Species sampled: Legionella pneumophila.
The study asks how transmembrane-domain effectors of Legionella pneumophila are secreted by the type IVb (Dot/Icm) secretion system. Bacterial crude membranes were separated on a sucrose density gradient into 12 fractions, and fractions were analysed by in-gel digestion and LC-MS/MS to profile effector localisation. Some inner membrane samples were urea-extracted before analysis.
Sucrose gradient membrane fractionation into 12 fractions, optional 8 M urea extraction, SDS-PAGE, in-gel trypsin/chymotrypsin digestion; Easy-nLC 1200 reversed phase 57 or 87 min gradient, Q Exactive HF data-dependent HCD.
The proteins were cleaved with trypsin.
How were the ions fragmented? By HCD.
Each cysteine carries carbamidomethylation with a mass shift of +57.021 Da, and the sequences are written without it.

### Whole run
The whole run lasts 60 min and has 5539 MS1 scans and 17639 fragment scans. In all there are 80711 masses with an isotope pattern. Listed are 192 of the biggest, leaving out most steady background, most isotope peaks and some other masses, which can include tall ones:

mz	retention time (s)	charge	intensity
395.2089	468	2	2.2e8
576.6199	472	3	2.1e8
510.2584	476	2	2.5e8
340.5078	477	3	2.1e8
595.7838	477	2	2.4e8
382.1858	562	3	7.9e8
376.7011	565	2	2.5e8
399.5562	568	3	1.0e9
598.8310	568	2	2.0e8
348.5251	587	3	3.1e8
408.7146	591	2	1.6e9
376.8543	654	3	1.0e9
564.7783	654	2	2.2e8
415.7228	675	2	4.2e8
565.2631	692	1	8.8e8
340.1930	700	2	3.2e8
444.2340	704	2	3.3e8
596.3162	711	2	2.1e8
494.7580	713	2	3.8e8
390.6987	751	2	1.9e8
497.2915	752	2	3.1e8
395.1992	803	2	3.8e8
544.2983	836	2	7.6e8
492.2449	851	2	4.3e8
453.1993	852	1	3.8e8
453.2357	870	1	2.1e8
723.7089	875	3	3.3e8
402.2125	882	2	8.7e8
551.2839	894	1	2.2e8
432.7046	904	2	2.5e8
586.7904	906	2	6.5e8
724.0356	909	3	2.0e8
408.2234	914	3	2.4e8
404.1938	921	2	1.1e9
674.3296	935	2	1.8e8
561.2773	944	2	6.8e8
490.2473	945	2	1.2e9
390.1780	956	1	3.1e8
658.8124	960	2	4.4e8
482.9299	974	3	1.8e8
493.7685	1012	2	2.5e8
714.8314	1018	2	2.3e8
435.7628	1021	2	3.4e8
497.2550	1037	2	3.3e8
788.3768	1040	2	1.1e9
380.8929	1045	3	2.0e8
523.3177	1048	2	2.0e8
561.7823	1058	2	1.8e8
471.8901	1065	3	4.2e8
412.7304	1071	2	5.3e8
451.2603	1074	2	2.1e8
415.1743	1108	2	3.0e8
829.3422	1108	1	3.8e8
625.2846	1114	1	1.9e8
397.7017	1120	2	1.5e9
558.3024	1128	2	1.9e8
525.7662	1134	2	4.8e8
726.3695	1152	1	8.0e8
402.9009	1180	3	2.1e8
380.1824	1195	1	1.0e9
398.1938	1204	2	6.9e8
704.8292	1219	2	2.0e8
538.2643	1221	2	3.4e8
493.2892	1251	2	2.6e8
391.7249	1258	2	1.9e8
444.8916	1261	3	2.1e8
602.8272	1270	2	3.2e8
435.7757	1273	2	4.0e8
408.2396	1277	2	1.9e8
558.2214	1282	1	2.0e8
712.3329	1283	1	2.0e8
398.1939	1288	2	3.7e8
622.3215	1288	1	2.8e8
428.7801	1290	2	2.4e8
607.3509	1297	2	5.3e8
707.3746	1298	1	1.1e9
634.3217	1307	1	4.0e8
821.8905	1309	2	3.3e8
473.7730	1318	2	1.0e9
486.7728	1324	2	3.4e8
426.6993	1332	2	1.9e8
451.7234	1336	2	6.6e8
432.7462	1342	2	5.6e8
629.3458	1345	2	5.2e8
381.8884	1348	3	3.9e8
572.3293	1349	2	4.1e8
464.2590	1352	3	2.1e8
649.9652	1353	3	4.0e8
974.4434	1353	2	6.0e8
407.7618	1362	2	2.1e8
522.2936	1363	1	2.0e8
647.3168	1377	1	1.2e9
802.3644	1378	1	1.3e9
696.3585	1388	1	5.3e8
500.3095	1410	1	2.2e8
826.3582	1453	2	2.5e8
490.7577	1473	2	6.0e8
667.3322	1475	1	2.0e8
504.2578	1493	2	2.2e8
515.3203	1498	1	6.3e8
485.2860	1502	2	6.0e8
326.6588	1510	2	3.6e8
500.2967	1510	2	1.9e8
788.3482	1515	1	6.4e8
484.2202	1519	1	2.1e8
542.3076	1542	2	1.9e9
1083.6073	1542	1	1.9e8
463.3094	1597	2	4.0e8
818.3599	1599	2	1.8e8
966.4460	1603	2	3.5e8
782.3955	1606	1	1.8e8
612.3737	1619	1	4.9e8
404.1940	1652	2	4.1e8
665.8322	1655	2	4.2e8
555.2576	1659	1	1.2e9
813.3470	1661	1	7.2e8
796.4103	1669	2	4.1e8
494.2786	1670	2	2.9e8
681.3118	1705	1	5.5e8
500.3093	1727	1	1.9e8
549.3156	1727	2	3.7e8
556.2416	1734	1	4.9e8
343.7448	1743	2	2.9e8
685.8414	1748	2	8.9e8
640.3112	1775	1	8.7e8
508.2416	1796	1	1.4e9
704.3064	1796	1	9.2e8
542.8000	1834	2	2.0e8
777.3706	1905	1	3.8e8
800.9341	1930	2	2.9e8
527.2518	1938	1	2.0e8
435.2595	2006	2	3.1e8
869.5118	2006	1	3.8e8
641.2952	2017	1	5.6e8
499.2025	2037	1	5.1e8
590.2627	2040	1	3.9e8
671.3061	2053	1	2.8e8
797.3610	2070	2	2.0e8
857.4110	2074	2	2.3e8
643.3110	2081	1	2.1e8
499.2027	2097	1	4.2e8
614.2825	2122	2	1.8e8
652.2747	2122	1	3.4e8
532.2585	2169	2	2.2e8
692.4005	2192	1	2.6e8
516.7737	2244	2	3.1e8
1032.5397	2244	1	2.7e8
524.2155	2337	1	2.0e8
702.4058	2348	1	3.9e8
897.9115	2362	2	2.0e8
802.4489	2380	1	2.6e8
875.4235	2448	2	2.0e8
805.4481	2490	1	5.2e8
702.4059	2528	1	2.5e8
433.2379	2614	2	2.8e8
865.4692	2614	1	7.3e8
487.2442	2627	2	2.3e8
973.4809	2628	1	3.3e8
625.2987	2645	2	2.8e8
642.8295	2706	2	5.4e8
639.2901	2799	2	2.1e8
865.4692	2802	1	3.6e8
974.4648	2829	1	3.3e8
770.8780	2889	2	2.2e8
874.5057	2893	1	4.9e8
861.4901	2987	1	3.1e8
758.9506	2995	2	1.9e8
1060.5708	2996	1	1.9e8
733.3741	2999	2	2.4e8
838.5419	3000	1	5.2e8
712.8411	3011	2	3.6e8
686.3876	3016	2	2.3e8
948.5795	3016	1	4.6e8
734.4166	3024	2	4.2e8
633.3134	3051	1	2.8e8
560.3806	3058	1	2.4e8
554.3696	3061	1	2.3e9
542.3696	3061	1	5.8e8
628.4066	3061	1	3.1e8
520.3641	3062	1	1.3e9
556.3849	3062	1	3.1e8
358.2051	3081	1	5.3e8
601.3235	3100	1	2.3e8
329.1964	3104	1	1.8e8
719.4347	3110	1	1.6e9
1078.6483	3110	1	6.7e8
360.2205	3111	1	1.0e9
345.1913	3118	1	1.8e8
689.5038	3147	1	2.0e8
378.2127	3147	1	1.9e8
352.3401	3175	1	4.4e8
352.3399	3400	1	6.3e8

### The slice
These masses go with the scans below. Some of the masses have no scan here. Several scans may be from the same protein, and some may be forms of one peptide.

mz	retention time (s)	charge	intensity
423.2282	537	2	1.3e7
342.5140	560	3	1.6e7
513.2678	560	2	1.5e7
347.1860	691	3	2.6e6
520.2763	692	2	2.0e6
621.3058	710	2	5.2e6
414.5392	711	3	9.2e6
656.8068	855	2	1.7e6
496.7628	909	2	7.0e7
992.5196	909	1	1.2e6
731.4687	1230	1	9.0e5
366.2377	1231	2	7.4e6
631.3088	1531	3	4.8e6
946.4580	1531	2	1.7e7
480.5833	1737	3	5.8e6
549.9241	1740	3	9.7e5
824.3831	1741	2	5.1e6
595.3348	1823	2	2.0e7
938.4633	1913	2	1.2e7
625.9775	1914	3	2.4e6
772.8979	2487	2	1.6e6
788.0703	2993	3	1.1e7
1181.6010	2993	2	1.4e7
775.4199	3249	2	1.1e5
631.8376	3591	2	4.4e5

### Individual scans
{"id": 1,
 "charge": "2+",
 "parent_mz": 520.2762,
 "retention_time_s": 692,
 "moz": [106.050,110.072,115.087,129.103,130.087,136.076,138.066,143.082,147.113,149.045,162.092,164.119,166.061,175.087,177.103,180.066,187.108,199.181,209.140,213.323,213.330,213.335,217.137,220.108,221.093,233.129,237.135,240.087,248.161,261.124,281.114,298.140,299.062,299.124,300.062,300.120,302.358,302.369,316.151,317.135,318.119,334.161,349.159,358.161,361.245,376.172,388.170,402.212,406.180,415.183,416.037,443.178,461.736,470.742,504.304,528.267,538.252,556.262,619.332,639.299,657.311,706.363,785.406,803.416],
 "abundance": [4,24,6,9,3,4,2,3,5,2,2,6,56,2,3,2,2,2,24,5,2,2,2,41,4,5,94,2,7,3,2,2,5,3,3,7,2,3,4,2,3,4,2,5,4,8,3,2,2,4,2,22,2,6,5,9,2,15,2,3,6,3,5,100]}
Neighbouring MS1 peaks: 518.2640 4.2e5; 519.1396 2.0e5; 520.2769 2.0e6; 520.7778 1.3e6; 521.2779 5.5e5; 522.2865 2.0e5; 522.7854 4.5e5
Likeliest peptide: VHPSDE[Methyl]ITK
Probability correct: 90%
From: Porin family protein (JBJ86_13455, A0AAN5T1Q9)
Identified fragments:
mz,ion
110.072,imm(H)
129.103,y(1)-H2O
130.087,y(1)-NH3
147.113,y(1)
209.140,a(2)
237.135,b(2)
248.161,y(2)
300.120,int(PSD)
361.245,y(3)
402.212,y(7)^2
443.178,int(PSDE[Methyl])
461.736,y(8)-H2O^2
470.742,y(8)^2
504.304,y(4)
556.262,int(PSDE[Methyl]I)
619.332,y(5)
657.311,int(PSDE[Methyl]IT)
706.363,y(6)
785.406,y(7)-H2O
803.416,y(7)

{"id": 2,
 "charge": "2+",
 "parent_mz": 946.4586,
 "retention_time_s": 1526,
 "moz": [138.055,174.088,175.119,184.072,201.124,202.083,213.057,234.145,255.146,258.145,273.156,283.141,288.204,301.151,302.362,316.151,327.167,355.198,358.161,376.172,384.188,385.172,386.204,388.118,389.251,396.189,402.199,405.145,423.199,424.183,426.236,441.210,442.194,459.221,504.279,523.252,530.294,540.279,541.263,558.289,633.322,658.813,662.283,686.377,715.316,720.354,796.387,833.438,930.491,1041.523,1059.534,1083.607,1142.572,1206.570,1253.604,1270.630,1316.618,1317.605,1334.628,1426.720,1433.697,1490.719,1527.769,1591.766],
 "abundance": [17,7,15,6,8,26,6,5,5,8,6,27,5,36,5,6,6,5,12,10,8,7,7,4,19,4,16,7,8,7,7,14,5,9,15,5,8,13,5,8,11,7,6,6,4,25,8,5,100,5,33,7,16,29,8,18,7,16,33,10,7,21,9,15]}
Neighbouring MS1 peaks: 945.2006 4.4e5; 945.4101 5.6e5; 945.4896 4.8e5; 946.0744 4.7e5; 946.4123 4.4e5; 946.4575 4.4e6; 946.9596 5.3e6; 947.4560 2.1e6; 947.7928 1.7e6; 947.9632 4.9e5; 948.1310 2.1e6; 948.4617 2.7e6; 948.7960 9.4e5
Likeliest peptide: NSVTGVQM[Oxidation]EPLSEDTLR
Probability correct: 99%
From: Porin family protein (JBJ86_13455, A0AAN5T1Q9)
Identified fragments:
mz,ion
174.088,a(2)
175.119,y(1)
184.072,b(2)-H2O
201.124,int(VT)
202.083,b(2)
258.145,int(VTG)
273.156,a(3)
283.141,b(3)-H2O
288.204,y(2)
301.151,b(3)
384.188,b(4)-H2O
385.172,b(4)-NH3
386.204,int(TGVQ)
389.251,y(3)
402.199,b(4)
405.145,int(QM[Oxidation]E)
441.210,b(5)-H2O
442.194,b(5)-NH3
459.221,b(5)
504.279,y(4)
530.294,a(6)
540.279,b(6)-H2O
541.263,b(6)-NH3
558.289,b(6)
633.322,y(5)
658.813,y(11)-H2O^2
720.354,y(6)
796.387,y(14)^2
833.438,y(7)
930.491,y(8)
1041.523,y(9)-H2O
1059.534,y(9)
1142.572,y(10)-CH4SO
1206.570,y(10)
1270.630,y(11)-CH4SO
1316.618,y(11)-H2O
1317.605,y(11)-NH3
1334.628,y(11)
1426.720,y(13)-CH4SO
1433.697,y(12)
1490.719,y(13)
1527.769,y(14)-CH4SO
1591.766,y(14)

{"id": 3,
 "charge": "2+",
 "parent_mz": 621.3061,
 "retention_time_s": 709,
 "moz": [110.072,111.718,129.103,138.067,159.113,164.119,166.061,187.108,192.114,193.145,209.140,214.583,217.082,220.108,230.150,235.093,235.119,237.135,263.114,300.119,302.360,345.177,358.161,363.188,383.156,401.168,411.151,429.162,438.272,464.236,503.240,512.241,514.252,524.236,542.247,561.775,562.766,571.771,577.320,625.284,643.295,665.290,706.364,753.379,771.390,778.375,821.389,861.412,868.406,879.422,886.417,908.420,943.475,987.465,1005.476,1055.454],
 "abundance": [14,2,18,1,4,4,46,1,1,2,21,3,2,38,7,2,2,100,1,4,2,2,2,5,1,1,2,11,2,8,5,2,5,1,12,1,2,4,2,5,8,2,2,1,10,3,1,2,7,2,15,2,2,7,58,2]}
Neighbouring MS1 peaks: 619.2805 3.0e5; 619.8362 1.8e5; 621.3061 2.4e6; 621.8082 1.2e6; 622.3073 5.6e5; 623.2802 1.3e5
Relative to scan 1, this peptide measures about 202.06 Da heavier. The peaks in common include that scan's b(2). Moved by the same mass, divided by the ion's charge: that scan's y(4) to 706.364 (y(6) here), y(5) to 821.389 (y(7) here), y(6) to 908.420 (y(8) here), y(7) to 1005.476 (y(9) here), y(7)^2 to 503.240 (y(9)^2 here).
Likeliest peptide: VHPSDEITKDT
Probability correct: 99%
From: Porin family protein (JBJ86_13455, A0AAN5T1Q9)
Identified fragments:
mz,ion
110.072,imm(H)
209.140,a(2)
217.082,y(2)-H2O
230.150,int(TK)
235.093,y(2)
235.119,int(HP)
237.135,b(2)
300.119,int(PSD)
345.177,y(3)-H2O
358.161,int(DEI)
363.188,y(3)
429.162,int(PSDE)
464.236,y(4)
503.240,y(9)^2
542.247,int(PSDEI)
561.775,b(10)^2
562.766,y(10)-H2O^2
571.771,y(10)^2
577.320,y(5)
643.295,int(PSDEIT)
665.290,b(6)
706.364,y(6)
778.375,b(7)
821.389,y(7)
861.412,b(8)-H2O
879.422,b(8)
908.420,y(8)
987.465,y(9)-H2O
1005.476,y(9)

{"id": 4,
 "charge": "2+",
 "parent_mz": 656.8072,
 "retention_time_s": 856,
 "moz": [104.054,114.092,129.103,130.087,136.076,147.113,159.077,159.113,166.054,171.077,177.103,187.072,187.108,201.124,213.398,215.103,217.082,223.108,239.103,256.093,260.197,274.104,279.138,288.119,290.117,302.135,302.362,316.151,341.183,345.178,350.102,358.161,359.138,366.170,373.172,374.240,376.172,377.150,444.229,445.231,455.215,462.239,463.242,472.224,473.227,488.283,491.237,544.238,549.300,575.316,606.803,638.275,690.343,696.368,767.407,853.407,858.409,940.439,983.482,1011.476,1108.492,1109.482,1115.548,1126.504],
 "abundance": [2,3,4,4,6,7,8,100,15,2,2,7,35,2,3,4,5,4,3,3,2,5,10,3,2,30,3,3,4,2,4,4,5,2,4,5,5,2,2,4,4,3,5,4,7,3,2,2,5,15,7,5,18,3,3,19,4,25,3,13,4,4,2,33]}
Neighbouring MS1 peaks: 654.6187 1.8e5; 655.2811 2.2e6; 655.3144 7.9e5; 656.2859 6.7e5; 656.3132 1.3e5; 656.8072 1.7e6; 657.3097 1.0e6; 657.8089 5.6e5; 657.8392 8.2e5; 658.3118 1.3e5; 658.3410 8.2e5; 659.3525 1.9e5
Likeliest peptide: SVDASYDSNNIK
Probability correct: 99%
From: DNA gyrase subunit B (gyrB, A0A378K0N5)
Identified fragments:
mz,ion
129.103,y(1)-H2O
130.087,y(1)-NH3
136.076,imm(Y)
147.113,y(1)
159.077,int(AS)
159.113,a(2)
187.072,int(DA)
187.108,b(2)
215.103,int(VD)
256.093,int(DAS-H2O)
260.197,y(2)
274.104,int(DAS)
302.135,b(3)
345.178,a(4)
373.172,b(4)
374.240,y(3)
488.283,y(4)
575.316,y(5)
690.343,y(6)
853.407,y(7)
940.439,y(8)
1011.476,y(9)
1108.492,y(10)-H2O
1109.482,y(10)-NH3
1126.504,y(10)

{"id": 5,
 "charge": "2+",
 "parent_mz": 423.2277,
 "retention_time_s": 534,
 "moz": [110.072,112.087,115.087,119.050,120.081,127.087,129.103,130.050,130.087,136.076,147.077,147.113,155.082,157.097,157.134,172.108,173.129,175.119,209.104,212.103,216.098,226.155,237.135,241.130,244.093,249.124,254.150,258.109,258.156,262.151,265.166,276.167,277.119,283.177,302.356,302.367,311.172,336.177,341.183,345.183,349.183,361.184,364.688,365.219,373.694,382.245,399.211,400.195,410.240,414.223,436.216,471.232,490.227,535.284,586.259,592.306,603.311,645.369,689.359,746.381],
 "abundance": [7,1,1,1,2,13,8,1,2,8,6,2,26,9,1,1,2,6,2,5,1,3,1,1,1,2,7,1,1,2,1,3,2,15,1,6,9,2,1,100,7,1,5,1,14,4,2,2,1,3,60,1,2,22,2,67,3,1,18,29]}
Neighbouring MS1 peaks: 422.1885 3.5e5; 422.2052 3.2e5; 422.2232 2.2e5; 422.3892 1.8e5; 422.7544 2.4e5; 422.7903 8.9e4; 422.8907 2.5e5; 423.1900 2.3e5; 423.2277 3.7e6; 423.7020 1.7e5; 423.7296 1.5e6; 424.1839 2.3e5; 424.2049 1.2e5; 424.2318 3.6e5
Likeliest peptide: VGPGVSSSR
Probability correct: 99%
From: Porin family protein (JBJ86_13455, A0AAN5T1Q9)
Identified fragments:
mz,ion
112.087,imm(R-NH3)
127.087,int(GP-CO)
129.103,a(2)
155.082,int(GP)
157.097,b(2)
175.119,y(1)
212.103,int(GPG)
226.155,a(3)
254.150,b(3)
262.151,y(2)
283.177,a(4)
311.172,b(4)
336.177,y(7)-H2O^2
341.183,int(PGVS)
345.183,y(7)^2
349.183,y(3)
364.688,y(8)-H2O^2
373.694,y(8)^2
382.245,a(5)
410.240,b(5)
414.223,parent-H2O^2
436.216,y(4)
535.284,y(5)
592.306,y(6)
689.359,y(7)
746.381,y(8)

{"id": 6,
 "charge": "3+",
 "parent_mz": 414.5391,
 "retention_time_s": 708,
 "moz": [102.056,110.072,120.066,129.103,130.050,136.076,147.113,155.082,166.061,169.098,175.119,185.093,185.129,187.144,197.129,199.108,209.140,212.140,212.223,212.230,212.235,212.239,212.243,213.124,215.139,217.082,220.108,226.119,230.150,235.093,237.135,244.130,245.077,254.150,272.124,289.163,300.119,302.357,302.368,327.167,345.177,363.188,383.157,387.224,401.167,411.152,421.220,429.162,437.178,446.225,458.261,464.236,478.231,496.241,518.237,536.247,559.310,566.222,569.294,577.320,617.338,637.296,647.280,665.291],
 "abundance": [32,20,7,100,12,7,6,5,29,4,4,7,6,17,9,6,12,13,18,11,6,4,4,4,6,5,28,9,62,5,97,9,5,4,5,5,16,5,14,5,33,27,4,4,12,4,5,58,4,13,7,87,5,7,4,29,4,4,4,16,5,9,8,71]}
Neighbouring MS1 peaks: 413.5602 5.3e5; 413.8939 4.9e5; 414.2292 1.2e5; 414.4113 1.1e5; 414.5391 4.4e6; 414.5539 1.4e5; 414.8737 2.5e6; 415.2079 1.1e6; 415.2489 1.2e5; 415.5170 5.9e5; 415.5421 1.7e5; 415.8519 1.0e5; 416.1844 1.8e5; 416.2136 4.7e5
The same neutral mass as scan 3, at another charge and at about the same time. The peaks in common include that scan's b(2), b(6), y(2), y(3), y(4) and y(5).
Likeliest peptide: VHPSDEITKDT
Probability correct: 99%
From: Porin family protein (JBJ86_13455, A0AAN5T1Q9)
Identified fragments:
mz,ion
102.056,y(1)-H2O
110.072,imm(H)
120.066,y(1)
185.093,int(PS)
187.144,int(IT-CO)
197.129,int(IT-H2O)
209.140,a(2)
212.140,int(TK-H2O)
215.139,int(IT)
217.082,y(2)-H2O
230.150,int(TK)
235.093,y(2)
237.135,b(2)
244.130,int(KD)
245.077,int(DE)
289.163,y(5)^2
300.119,int(PSD)
345.177,y(3)-H2O
363.188,y(3)
421.220,b(4)
429.162,int(PSDE)
437.178,int(HPSD)
446.225,y(4)-H2O
458.261,int(ITKD)
464.236,y(4)
518.237,b(5)-H2O
536.247,b(5)
559.310,y(5)-H2O
577.320,y(5)
637.296,a(6)
647.280,b(6)-H2O
665.291,b(6)

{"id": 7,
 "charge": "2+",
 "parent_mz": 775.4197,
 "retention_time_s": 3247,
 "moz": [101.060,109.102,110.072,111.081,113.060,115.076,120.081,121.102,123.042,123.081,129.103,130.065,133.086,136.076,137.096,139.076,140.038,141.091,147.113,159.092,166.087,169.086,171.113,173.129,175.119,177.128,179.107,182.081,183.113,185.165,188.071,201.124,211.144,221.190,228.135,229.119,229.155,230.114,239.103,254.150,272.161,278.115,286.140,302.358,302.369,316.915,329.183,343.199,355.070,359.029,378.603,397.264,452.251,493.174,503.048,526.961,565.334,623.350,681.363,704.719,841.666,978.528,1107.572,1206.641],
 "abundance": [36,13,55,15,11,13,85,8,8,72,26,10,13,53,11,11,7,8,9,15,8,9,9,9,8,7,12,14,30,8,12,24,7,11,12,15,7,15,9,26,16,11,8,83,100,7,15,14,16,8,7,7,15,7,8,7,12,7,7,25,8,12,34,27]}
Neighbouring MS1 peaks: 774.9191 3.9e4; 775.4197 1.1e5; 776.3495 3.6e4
Likeliest peptide: ISAAVEANIDLFTGK at M+1
Probability correct: 99%
From: Porin family protein (JBJ86_13455, A0AAN5T1Q9)
Identified fragments:
mz,ion
120.081,imm(F)
129.103,y(1)-H2O
147.113,y(1)
173.129,a(2)
183.113,b(2)-H2O
201.124,b(2)
230.114,int(SAA)
254.150,b(3)-H2O
272.161,b(3)
329.183,int(SAAV)
343.199,b(4)
452.251,y(4)
565.334,y(5)
978.528,y(9)
1107.572,y(10)
1206.641,y(11)

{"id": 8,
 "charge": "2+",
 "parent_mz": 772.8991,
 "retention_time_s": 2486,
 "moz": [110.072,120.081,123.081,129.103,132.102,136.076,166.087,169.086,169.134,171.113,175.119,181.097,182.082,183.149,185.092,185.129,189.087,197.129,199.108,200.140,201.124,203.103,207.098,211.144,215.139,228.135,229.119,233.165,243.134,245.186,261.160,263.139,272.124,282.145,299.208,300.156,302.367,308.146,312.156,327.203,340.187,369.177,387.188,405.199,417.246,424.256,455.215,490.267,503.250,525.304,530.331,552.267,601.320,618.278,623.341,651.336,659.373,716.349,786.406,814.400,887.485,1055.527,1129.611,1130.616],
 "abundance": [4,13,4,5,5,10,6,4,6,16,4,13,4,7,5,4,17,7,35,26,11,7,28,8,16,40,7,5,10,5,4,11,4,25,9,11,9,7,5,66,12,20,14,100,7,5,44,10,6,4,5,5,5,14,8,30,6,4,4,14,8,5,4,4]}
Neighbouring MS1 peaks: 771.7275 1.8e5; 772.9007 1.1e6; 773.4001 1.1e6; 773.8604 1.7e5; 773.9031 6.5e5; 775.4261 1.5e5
Likeliest peptide: NLVYPLEDPVPTTS
Probability correct: 99%
From: Porin family protein (JBJ86_13455, A0AAN5T1Q9)
Identified fragments:
mz,ion
136.076,imm(Y)
169.134,int(PV-CO)
171.113,int(PT-CO)
181.097,int(PT-H2O)
183.149,int(PL-CO)
185.092,int(TT-H2O)
189.087,y(2)-H2O
197.129,int(PV)
199.108,int(PT)
200.140,a(2)
203.103,int(TT)
207.098,y(2)
211.144,int(PL)
215.139,int(LE-CO)
228.135,b(2)
243.134,int(LE)
263.139,int(VY)
282.145,int(PTT-H2O)
299.208,a(3)
300.156,int(PTT)
308.146,y(3)
312.156,int(DPV)
327.203,b(3)
340.187,int(PLE)
387.188,y(4)-H2O
405.199,y(4)
455.215,int(PLED)
490.267,b(4)
503.250,int(YPLE)
552.267,int(PLEDP)
601.320,y(6)
651.336,int(PLEDPV)
716.349,y(7)
1055.527,y(10)

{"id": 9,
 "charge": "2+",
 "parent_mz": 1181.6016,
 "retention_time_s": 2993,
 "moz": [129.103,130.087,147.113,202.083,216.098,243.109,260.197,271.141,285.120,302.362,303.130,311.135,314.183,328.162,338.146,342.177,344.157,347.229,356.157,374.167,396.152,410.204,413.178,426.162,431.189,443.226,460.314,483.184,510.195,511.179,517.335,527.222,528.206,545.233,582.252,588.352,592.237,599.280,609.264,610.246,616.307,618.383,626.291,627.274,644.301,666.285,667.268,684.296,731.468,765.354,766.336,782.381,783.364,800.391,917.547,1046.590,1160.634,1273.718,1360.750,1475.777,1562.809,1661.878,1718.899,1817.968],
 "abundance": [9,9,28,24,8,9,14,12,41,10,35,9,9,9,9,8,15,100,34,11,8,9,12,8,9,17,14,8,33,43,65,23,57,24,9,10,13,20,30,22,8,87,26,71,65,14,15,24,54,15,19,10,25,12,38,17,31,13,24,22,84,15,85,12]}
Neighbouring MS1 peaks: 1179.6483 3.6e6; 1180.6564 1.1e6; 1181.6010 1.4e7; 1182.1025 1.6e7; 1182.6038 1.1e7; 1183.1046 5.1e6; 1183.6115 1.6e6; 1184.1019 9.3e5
Likeliest peptide: SNTAGNVGVSDSLNEWLTGISIK
Probability correct: 99%
From: Porin family protein (JBJ86_13455, A0AAN5T1Q9)
Identified fragments:
mz,ion
129.103,y(1)-H2O
130.087,y(1)-NH3
147.113,y(1)
202.083,b(2)
216.098,int(NT)
243.109,int(AGN)
260.197,y(2)
271.141,int(GNV)
285.120,b(3)-H2O
303.130,b(3)
328.162,int(GNVG)
342.177,int(AGNV)
344.157,int(NTAG)
347.229,y(3)
356.157,b(4)-H2O
374.167,b(4)
413.178,b(5)-H2O
431.189,b(5)
460.314,y(4)
517.335,y(5)
527.222,b(6)-H2O
528.206,b(6)-NH3
545.233,b(6)
616.307,a(7)
618.383,y(6)
626.291,b(7)-H2O
627.274,b(7)-NH3
644.301,b(7)
684.296,b(8)-NH3
731.468,y(7)
782.381,b(9)-H2O
783.364,b(9)-NH3
800.391,b(9)
917.547,y(8)
1046.590,y(9)
1160.634,y(10)
1273.718,y(11)
1360.750,y(12)
1475.777,y(13)
1562.809,y(14)
1661.878,y(15)
1718.899,y(16)
1817.968,y(17)

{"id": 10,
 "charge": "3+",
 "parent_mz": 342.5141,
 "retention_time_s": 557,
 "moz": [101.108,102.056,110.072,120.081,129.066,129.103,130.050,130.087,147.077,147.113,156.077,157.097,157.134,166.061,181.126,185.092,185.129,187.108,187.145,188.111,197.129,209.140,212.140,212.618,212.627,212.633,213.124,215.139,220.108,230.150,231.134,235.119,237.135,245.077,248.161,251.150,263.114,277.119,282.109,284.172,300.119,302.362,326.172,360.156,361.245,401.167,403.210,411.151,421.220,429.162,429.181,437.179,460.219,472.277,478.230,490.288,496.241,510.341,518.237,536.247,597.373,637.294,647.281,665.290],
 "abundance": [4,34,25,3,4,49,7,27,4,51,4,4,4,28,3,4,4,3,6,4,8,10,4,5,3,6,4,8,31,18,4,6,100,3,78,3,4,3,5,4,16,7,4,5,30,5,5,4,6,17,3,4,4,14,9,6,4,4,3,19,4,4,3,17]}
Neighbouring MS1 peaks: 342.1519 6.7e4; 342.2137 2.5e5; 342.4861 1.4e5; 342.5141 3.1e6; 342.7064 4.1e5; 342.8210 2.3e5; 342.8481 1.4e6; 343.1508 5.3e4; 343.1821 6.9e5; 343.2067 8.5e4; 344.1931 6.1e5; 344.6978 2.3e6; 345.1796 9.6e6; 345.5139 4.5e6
Against scan 1, the neutral mass is about 14.02 Da lighter. Recurring here: that scan's b(2), y(1), y(2) and y(3). Shifted by that mass: scan 1's y(4) to 490.288.
Likeliest peptide: VHPSDEITK
Probability correct: 99%
From: Porin family protein (JBJ86_13455, A0AAN5T1Q9)
Identified fragments:
mz,ion
101.108,imm(K)
102.056,imm(E)
110.072,imm(H)
129.103,y(1)-H2O
130.087,y(1)-NH3
147.113,y(1)
157.097,int(PS-CO)
181.126,y(3)^2
185.092,int(PS)
187.145,int(IT-CO)
197.129,int(IT-H2O)
209.140,a(2)
215.139,int(IT)
230.150,y(2)-H2O
231.134,y(2)-NH3
235.119,int(HP)
237.135,b(2)
245.077,int(DE)
248.161,y(2)
282.109,int(PSD-H2O)
300.119,int(PSD)
361.245,y(3)
403.210,b(4)-H2O
421.220,b(4)
429.162,int(PSDE)
437.179,int(HPSD)
472.277,y(4)-H2O
490.288,y(4)
518.237,b(5)-H2O
536.247,b(5)
637.294,a(6)
647.281,b(6)-H2O
665.290,b(6)

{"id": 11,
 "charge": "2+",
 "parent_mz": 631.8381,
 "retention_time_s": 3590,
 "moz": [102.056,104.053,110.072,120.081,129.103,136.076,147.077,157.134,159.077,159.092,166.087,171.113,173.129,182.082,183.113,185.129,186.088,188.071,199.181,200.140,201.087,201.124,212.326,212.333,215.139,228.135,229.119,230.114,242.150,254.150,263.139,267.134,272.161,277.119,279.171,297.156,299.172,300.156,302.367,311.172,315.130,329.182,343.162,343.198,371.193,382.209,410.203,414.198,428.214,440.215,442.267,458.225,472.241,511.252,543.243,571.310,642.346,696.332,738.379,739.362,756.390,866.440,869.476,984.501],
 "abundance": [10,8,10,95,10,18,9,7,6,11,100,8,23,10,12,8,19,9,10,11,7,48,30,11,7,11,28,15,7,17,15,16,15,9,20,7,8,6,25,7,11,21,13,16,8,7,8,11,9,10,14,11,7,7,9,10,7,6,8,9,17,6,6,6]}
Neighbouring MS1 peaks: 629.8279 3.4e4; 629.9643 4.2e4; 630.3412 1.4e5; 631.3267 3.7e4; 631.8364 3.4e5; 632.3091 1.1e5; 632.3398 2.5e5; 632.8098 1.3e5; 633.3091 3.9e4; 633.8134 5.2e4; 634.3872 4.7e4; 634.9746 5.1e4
Likeliest peptide: ISAAVEANIDLF
Probability correct: 99%
From: Porin family protein (JBJ86_13455, A0AAN5T1Q9)
Identified fragments:
mz,ion
102.056,imm(E)
120.081,imm(F)
159.077,int(SA)
166.087,y(1)
171.113,int(AV)
173.129,a(2)
183.113,b(2)-H2O
186.088,int(AN)
200.140,int(NI-CO)
201.087,int(EA)
201.124,b(2)
228.135,int(NI)
229.119,int(VE)
230.114,int(SAA)
242.150,int(AAV)
254.150,b(3)-H2O
272.161,b(3)
279.171,y(2)
299.172,int(ANI)
300.156,int(AVE)
315.130,int(EAN)
329.182,int(SAAV)
343.162,int(NID)
343.198,b(4)
371.193,int(AAVE)
414.198,int(VEAN)
428.214,int(EANI)
442.267,b(5)
571.310,b(6)
642.346,b(7)
738.379,b(8)-H2O
739.362,b(8)-NH3
756.390,b(8)
869.476,b(9)
984.501,b(10)

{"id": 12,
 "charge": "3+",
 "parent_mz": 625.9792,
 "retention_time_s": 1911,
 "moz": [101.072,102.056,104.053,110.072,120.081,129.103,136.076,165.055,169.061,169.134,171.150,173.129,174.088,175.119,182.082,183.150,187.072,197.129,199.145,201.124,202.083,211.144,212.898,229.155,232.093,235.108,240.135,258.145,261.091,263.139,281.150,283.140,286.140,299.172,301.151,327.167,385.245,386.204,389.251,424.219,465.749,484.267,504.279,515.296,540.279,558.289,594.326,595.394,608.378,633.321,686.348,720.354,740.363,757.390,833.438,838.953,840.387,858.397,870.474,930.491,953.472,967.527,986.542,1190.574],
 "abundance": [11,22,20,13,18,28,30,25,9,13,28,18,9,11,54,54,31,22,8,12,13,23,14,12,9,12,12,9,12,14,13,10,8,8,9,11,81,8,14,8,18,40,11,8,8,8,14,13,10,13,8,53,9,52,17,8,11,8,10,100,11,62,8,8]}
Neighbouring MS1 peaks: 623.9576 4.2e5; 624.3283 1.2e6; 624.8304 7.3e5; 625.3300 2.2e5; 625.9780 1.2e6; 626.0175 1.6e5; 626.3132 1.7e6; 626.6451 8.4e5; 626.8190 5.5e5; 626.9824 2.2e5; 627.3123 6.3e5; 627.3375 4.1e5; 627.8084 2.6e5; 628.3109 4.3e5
Compared with scan 2, the neutral mass is about 15.99 Da lighter. The peaks in common include scan 2's b(6), y(1), y(3), y(4), y(5), y(6), y(7) and y(8). Moved by the same mass: that scan's y(10) to 1190.574.
Likeliest peptide: NSVTGVQMEPLSEDTLR
Probability correct: 99%
From: Porin family protein (JBJ86_13455, A0AAN5T1Q9)
Identified fragments:
mz,ion
101.072,imm(Q)
102.056,imm(E)
104.053,imm(M)
174.088,a(2)
175.119,y(1)
202.083,b(2)
240.135,int(VTG-H2O)
258.145,int(VTG)
283.140,b(3)-H2O
301.151,b(3)
386.204,int(TGVQ)
389.251,y(3)
465.749,y(8)^2
504.279,y(4)
540.279,b(6)-H2O
558.289,b(6)
633.321,y(5)
686.348,b(7)
720.354,y(6)
833.438,y(7)
930.491,y(8)
1190.574,y(10)

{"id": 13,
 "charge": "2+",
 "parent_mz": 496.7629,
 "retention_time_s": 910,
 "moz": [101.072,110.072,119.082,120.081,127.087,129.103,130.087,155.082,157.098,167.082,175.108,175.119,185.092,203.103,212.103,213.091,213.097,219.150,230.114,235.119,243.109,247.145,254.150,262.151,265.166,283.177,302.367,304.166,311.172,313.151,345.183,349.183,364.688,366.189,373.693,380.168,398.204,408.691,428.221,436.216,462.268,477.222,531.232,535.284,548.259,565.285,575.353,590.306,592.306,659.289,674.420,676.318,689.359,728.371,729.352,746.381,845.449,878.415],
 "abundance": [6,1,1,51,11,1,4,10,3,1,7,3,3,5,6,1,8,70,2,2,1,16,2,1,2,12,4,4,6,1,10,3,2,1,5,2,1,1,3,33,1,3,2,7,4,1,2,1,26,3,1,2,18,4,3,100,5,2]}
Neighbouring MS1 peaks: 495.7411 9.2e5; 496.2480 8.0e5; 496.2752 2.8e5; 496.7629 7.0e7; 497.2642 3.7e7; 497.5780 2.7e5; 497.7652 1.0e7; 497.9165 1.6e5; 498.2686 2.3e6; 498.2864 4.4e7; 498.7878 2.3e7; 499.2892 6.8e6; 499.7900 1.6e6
Relative to scan 5, this peptide measures about 147.07 Da heavier. Recurring here: scan 5's y(3), y(4), y(5), y(6), y(7), y(7)^2, y(8) and y(8)^2. Moved by the same mass: scan 5's b(2) to 304.166 (b(3) here).
Likeliest peptide: FVGPGVSSSR
Probability correct: 99%
From: Porin family protein (JBJ86_13455, A0AAN5T1Q9)
Identified fragments:
mz,ion
120.081,imm(F)
127.087,int(GP-CO)
129.103,int(VG-CO)
155.082,int(GP)
157.098,int(VG)
175.119,y(1)
212.103,int(GPG)
219.150,a(2)
247.145,b(2)
254.150,int(VGP)
262.151,y(2)
304.166,b(3)
311.172,int(VGPG)
345.183,y(7)^2
349.183,y(3)
364.688,y(8)-H2O^2
373.693,y(8)^2
436.216,y(4)
535.284,y(5)
592.306,y(6)
689.359,y(7)
728.371,y(8)-H2O
729.352,y(8)-NH3
746.381,y(8)
845.449,y(9)

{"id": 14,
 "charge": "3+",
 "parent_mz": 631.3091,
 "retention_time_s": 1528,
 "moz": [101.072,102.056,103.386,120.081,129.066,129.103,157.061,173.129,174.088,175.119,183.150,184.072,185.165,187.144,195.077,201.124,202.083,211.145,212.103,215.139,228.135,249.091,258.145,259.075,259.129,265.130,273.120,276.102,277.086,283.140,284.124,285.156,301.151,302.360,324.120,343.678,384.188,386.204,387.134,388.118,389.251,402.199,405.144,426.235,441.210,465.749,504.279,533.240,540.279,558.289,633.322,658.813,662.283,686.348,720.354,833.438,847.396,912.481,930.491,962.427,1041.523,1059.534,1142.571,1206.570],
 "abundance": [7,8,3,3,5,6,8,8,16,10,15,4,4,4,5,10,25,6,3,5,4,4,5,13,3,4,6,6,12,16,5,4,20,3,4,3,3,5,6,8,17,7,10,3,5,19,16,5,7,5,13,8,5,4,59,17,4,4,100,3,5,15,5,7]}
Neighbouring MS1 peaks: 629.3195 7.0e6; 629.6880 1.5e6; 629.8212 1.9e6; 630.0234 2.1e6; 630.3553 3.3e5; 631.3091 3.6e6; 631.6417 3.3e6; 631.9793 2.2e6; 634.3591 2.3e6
Same neutral mass as scan 2, in a different charge state and at about the same time. Recurring here: that scan's y(3), y(4), y(5), y(6), y(7), y(8), y(9) and y(10).
Likeliest peptide: NSVTGVQM[Oxidation]EPLSEDTLR
Probability correct: 99%
From: Porin family protein (JBJ86_13455, A0AAN5T1Q9)
Identified fragments:
mz,ion
101.072,imm(Q)
102.056,imm(E)
173.129,int(VT-CO)
174.088,a(2)
175.119,y(1)
183.150,int(PL-CO)
184.072,b(2)-H2O
187.144,int(TL-CO)
201.124,int(VT)
202.083,b(2)
211.145,int(PL)
215.139,int(TL)
228.135,int(VQ)
249.091,int(M[Oxidation]E-CO)
258.145,int(VTG)
259.075,int(M[Oxidation]E-H2O)
276.102,int(QM[Oxidation])
277.086,int(M[Oxidation]E)
283.140,b(3)-H2O
284.124,b(3)-NH3
285.156,int(GVQ)
301.151,b(3)
384.188,b(4)-H2O
386.204,int(TGVQ)
387.134,int(QM[Oxidation]E-H2O)
389.251,y(3)
402.199,b(4)
405.144,int(QM[Oxidation]E)
441.210,b(5)-H2O
465.749,y(8)^2
504.279,y(4)
540.279,b(6)-H2O
558.289,b(6)
633.322,y(5)
658.813,y(11)-H2O^2
686.348,b(7)
720.354,y(6)
833.438,y(7)
912.481,y(8)-H2O
930.491,y(8)
962.427,b(9)
1041.523,y(9)-H2O
1059.534,y(9)
1142.571,y(10)-CH4SO
1206.570,y(10)

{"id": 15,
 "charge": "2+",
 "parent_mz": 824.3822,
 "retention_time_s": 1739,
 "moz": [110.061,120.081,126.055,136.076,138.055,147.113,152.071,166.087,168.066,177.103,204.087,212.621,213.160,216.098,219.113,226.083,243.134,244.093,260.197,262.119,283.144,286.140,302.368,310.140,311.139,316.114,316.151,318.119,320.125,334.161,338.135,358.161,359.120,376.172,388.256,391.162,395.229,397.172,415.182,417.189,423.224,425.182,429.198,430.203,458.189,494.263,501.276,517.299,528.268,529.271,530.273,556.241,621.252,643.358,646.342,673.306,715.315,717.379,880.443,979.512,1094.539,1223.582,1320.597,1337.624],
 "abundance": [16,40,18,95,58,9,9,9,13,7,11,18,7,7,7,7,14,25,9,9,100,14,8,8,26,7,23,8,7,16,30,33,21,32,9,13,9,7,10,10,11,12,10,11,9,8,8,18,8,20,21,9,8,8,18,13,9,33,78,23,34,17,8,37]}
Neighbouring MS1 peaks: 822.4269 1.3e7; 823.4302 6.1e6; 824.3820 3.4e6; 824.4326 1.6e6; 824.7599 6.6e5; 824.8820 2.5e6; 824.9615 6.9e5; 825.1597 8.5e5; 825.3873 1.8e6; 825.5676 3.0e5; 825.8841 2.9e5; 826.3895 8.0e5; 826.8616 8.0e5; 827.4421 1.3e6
Likeliest peptide: YFNEDVYAEEQLK
Probability correct: 99%
From: Porin family protein (JBJ86_13455, A0AAN5T1Q9)
Identified fragments:
mz,ion
120.081,imm(F)
136.076,imm(Y)
147.113,y(1)
216.098,int(NE-CO)
226.083,int(NE-H2O)
244.093,int(NE)
260.197,y(2)
262.119,int(FN)
283.144,a(2)
311.139,b(2)
359.120,int(NED)
388.256,y(3)
391.162,int(FNE)
425.182,b(3)
458.189,int(NEDV)
517.299,y(4)
646.342,y(5)
717.379,y(6)
880.443,y(7)
979.512,y(8)
1094.539,y(9)
1223.582,y(10)
1320.597,y(11)-NH3
1337.624,y(11)

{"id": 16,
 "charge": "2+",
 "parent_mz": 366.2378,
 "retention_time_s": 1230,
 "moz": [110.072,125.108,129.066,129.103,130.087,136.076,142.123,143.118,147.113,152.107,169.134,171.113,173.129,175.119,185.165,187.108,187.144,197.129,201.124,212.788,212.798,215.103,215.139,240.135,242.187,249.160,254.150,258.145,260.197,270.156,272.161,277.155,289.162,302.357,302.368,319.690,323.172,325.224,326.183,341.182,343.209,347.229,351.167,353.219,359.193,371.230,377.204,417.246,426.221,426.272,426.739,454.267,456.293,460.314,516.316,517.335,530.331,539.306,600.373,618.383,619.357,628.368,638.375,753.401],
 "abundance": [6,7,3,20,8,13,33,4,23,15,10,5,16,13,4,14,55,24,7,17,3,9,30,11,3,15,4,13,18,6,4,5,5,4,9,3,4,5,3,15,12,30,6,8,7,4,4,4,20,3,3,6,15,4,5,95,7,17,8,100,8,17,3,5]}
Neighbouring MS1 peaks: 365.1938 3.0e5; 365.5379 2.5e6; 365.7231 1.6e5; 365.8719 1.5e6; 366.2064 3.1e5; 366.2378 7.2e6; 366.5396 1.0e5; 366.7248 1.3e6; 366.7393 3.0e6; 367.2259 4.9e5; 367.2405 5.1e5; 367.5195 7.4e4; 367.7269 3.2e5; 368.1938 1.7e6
Compared with scan 9, the neutral mass is about 1630.73 Da lighter. Recurring here: that scan's y(1), y(2), y(3), y(4), y(5) and y(6).
Likeliest peptide: LTGISIK
Probability correct: 99%
From: Porin family protein (JBJ86_13455, A0AAN5T1Q9)
Identified fragments:
mz,ion
129.103,y(1)-H2O
130.087,y(1)-NH3
143.118,int(GI-CO)
147.113,y(1)
171.113,int(GI)
173.129,int(IS-CO)
187.144,a(2)
197.129,b(2)-H2O
201.124,int(IS)
215.139,b(2)
240.135,int(GIS-H2O)
242.187,y(2)-H2O
254.150,b(3)-H2O
258.145,int(GIS)
260.197,y(2)
272.161,b(3)
347.229,y(3)
359.193,int(TGIS)
371.230,int(GISI)
454.267,b(5)-H2O
460.314,y(4)
517.335,y(5)
600.373,y(6)-H2O
618.383,y(6)

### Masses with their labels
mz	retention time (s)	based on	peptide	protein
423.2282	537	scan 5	VGPGVSSSR	Porin family protein (A0AAN5T1Q9)
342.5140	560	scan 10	VHPSDEITK	Porin family protein (A0AAN5T1Q9)
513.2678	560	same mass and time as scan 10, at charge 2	VHPSDEITK	Porin family protein (A0AAN5T1Q9)
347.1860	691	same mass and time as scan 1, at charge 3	VHPSDE[Methyl]ITK	Porin family protein (A0AAN5T1Q9)
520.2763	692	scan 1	VHPSDE[Methyl]ITK	Porin family protein (A0AAN5T1Q9)
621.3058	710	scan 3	VHPSDEITKDT	Porin family protein (A0AAN5T1Q9)
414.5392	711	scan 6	VHPSDEITKDT	Porin family protein (A0AAN5T1Q9)
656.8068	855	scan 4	SVDASYDSNNIK	gyrB
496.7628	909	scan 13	FVGPGVSSSR	Porin family protein (A0AAN5T1Q9)
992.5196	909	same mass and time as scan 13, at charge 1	FVGPGVSSSR	Porin family protein (A0AAN5T1Q9)
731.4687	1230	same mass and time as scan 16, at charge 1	LTGISIK	Porin family protein (A0AAN5T1Q9)
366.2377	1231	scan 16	LTGISIK	Porin family protein (A0AAN5T1Q9)
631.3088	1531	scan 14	NSVTGVQM[Oxidation]EPLSEDTLR	Porin family protein (A0AAN5T1Q9)
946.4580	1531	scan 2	NSVTGVQM[Oxidation]EPLSEDTLR	Porin family protein (A0AAN5T1Q9)
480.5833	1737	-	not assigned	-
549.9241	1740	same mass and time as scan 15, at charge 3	YFNEDVYAEEQLK	Porin family protein (A0AAN5T1Q9)
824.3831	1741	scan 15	YFNEDVYAEEQLK	Porin family protein (A0AAN5T1Q9)
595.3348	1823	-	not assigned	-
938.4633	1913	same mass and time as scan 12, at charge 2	NSVTGVQMEPLSEDTLR	Porin family protein (A0AAN5T1Q9)
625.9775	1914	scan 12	NSVTGVQMEPLSEDTLR	Porin family protein (A0AAN5T1Q9)
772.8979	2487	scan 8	NLVYPLEDPVPTTS	Porin family protein (A0AAN5T1Q9)
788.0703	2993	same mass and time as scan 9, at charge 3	SNTAGNVGVSDSLNEWLTGISIK	Porin family protein (A0AAN5T1Q9)
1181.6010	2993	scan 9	SNTAGNVGVSDSLNEWLTGISIK	Porin family protein (A0AAN5T1Q9)
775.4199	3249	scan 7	ISAAVEANIDLFTGK at M+1	Porin family protein (A0AAN5T1Q9)
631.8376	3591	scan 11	ISAAVEANIDLF	Porin family protein (A0AAN5T1Q9)

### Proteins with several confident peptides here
- Scans 1, 2, 3, 5, 6, 7, 8, 9, 10, 11, 12, 13, 14, 15 and 16: 11 peptides of Porin family protein (JBJ86_13455, A0AAN5T1Q9). These scans cover residues 38-51, 76-90, 99-111, 131-140, 146-168, 191-207 and 223-233 of its 233 residues.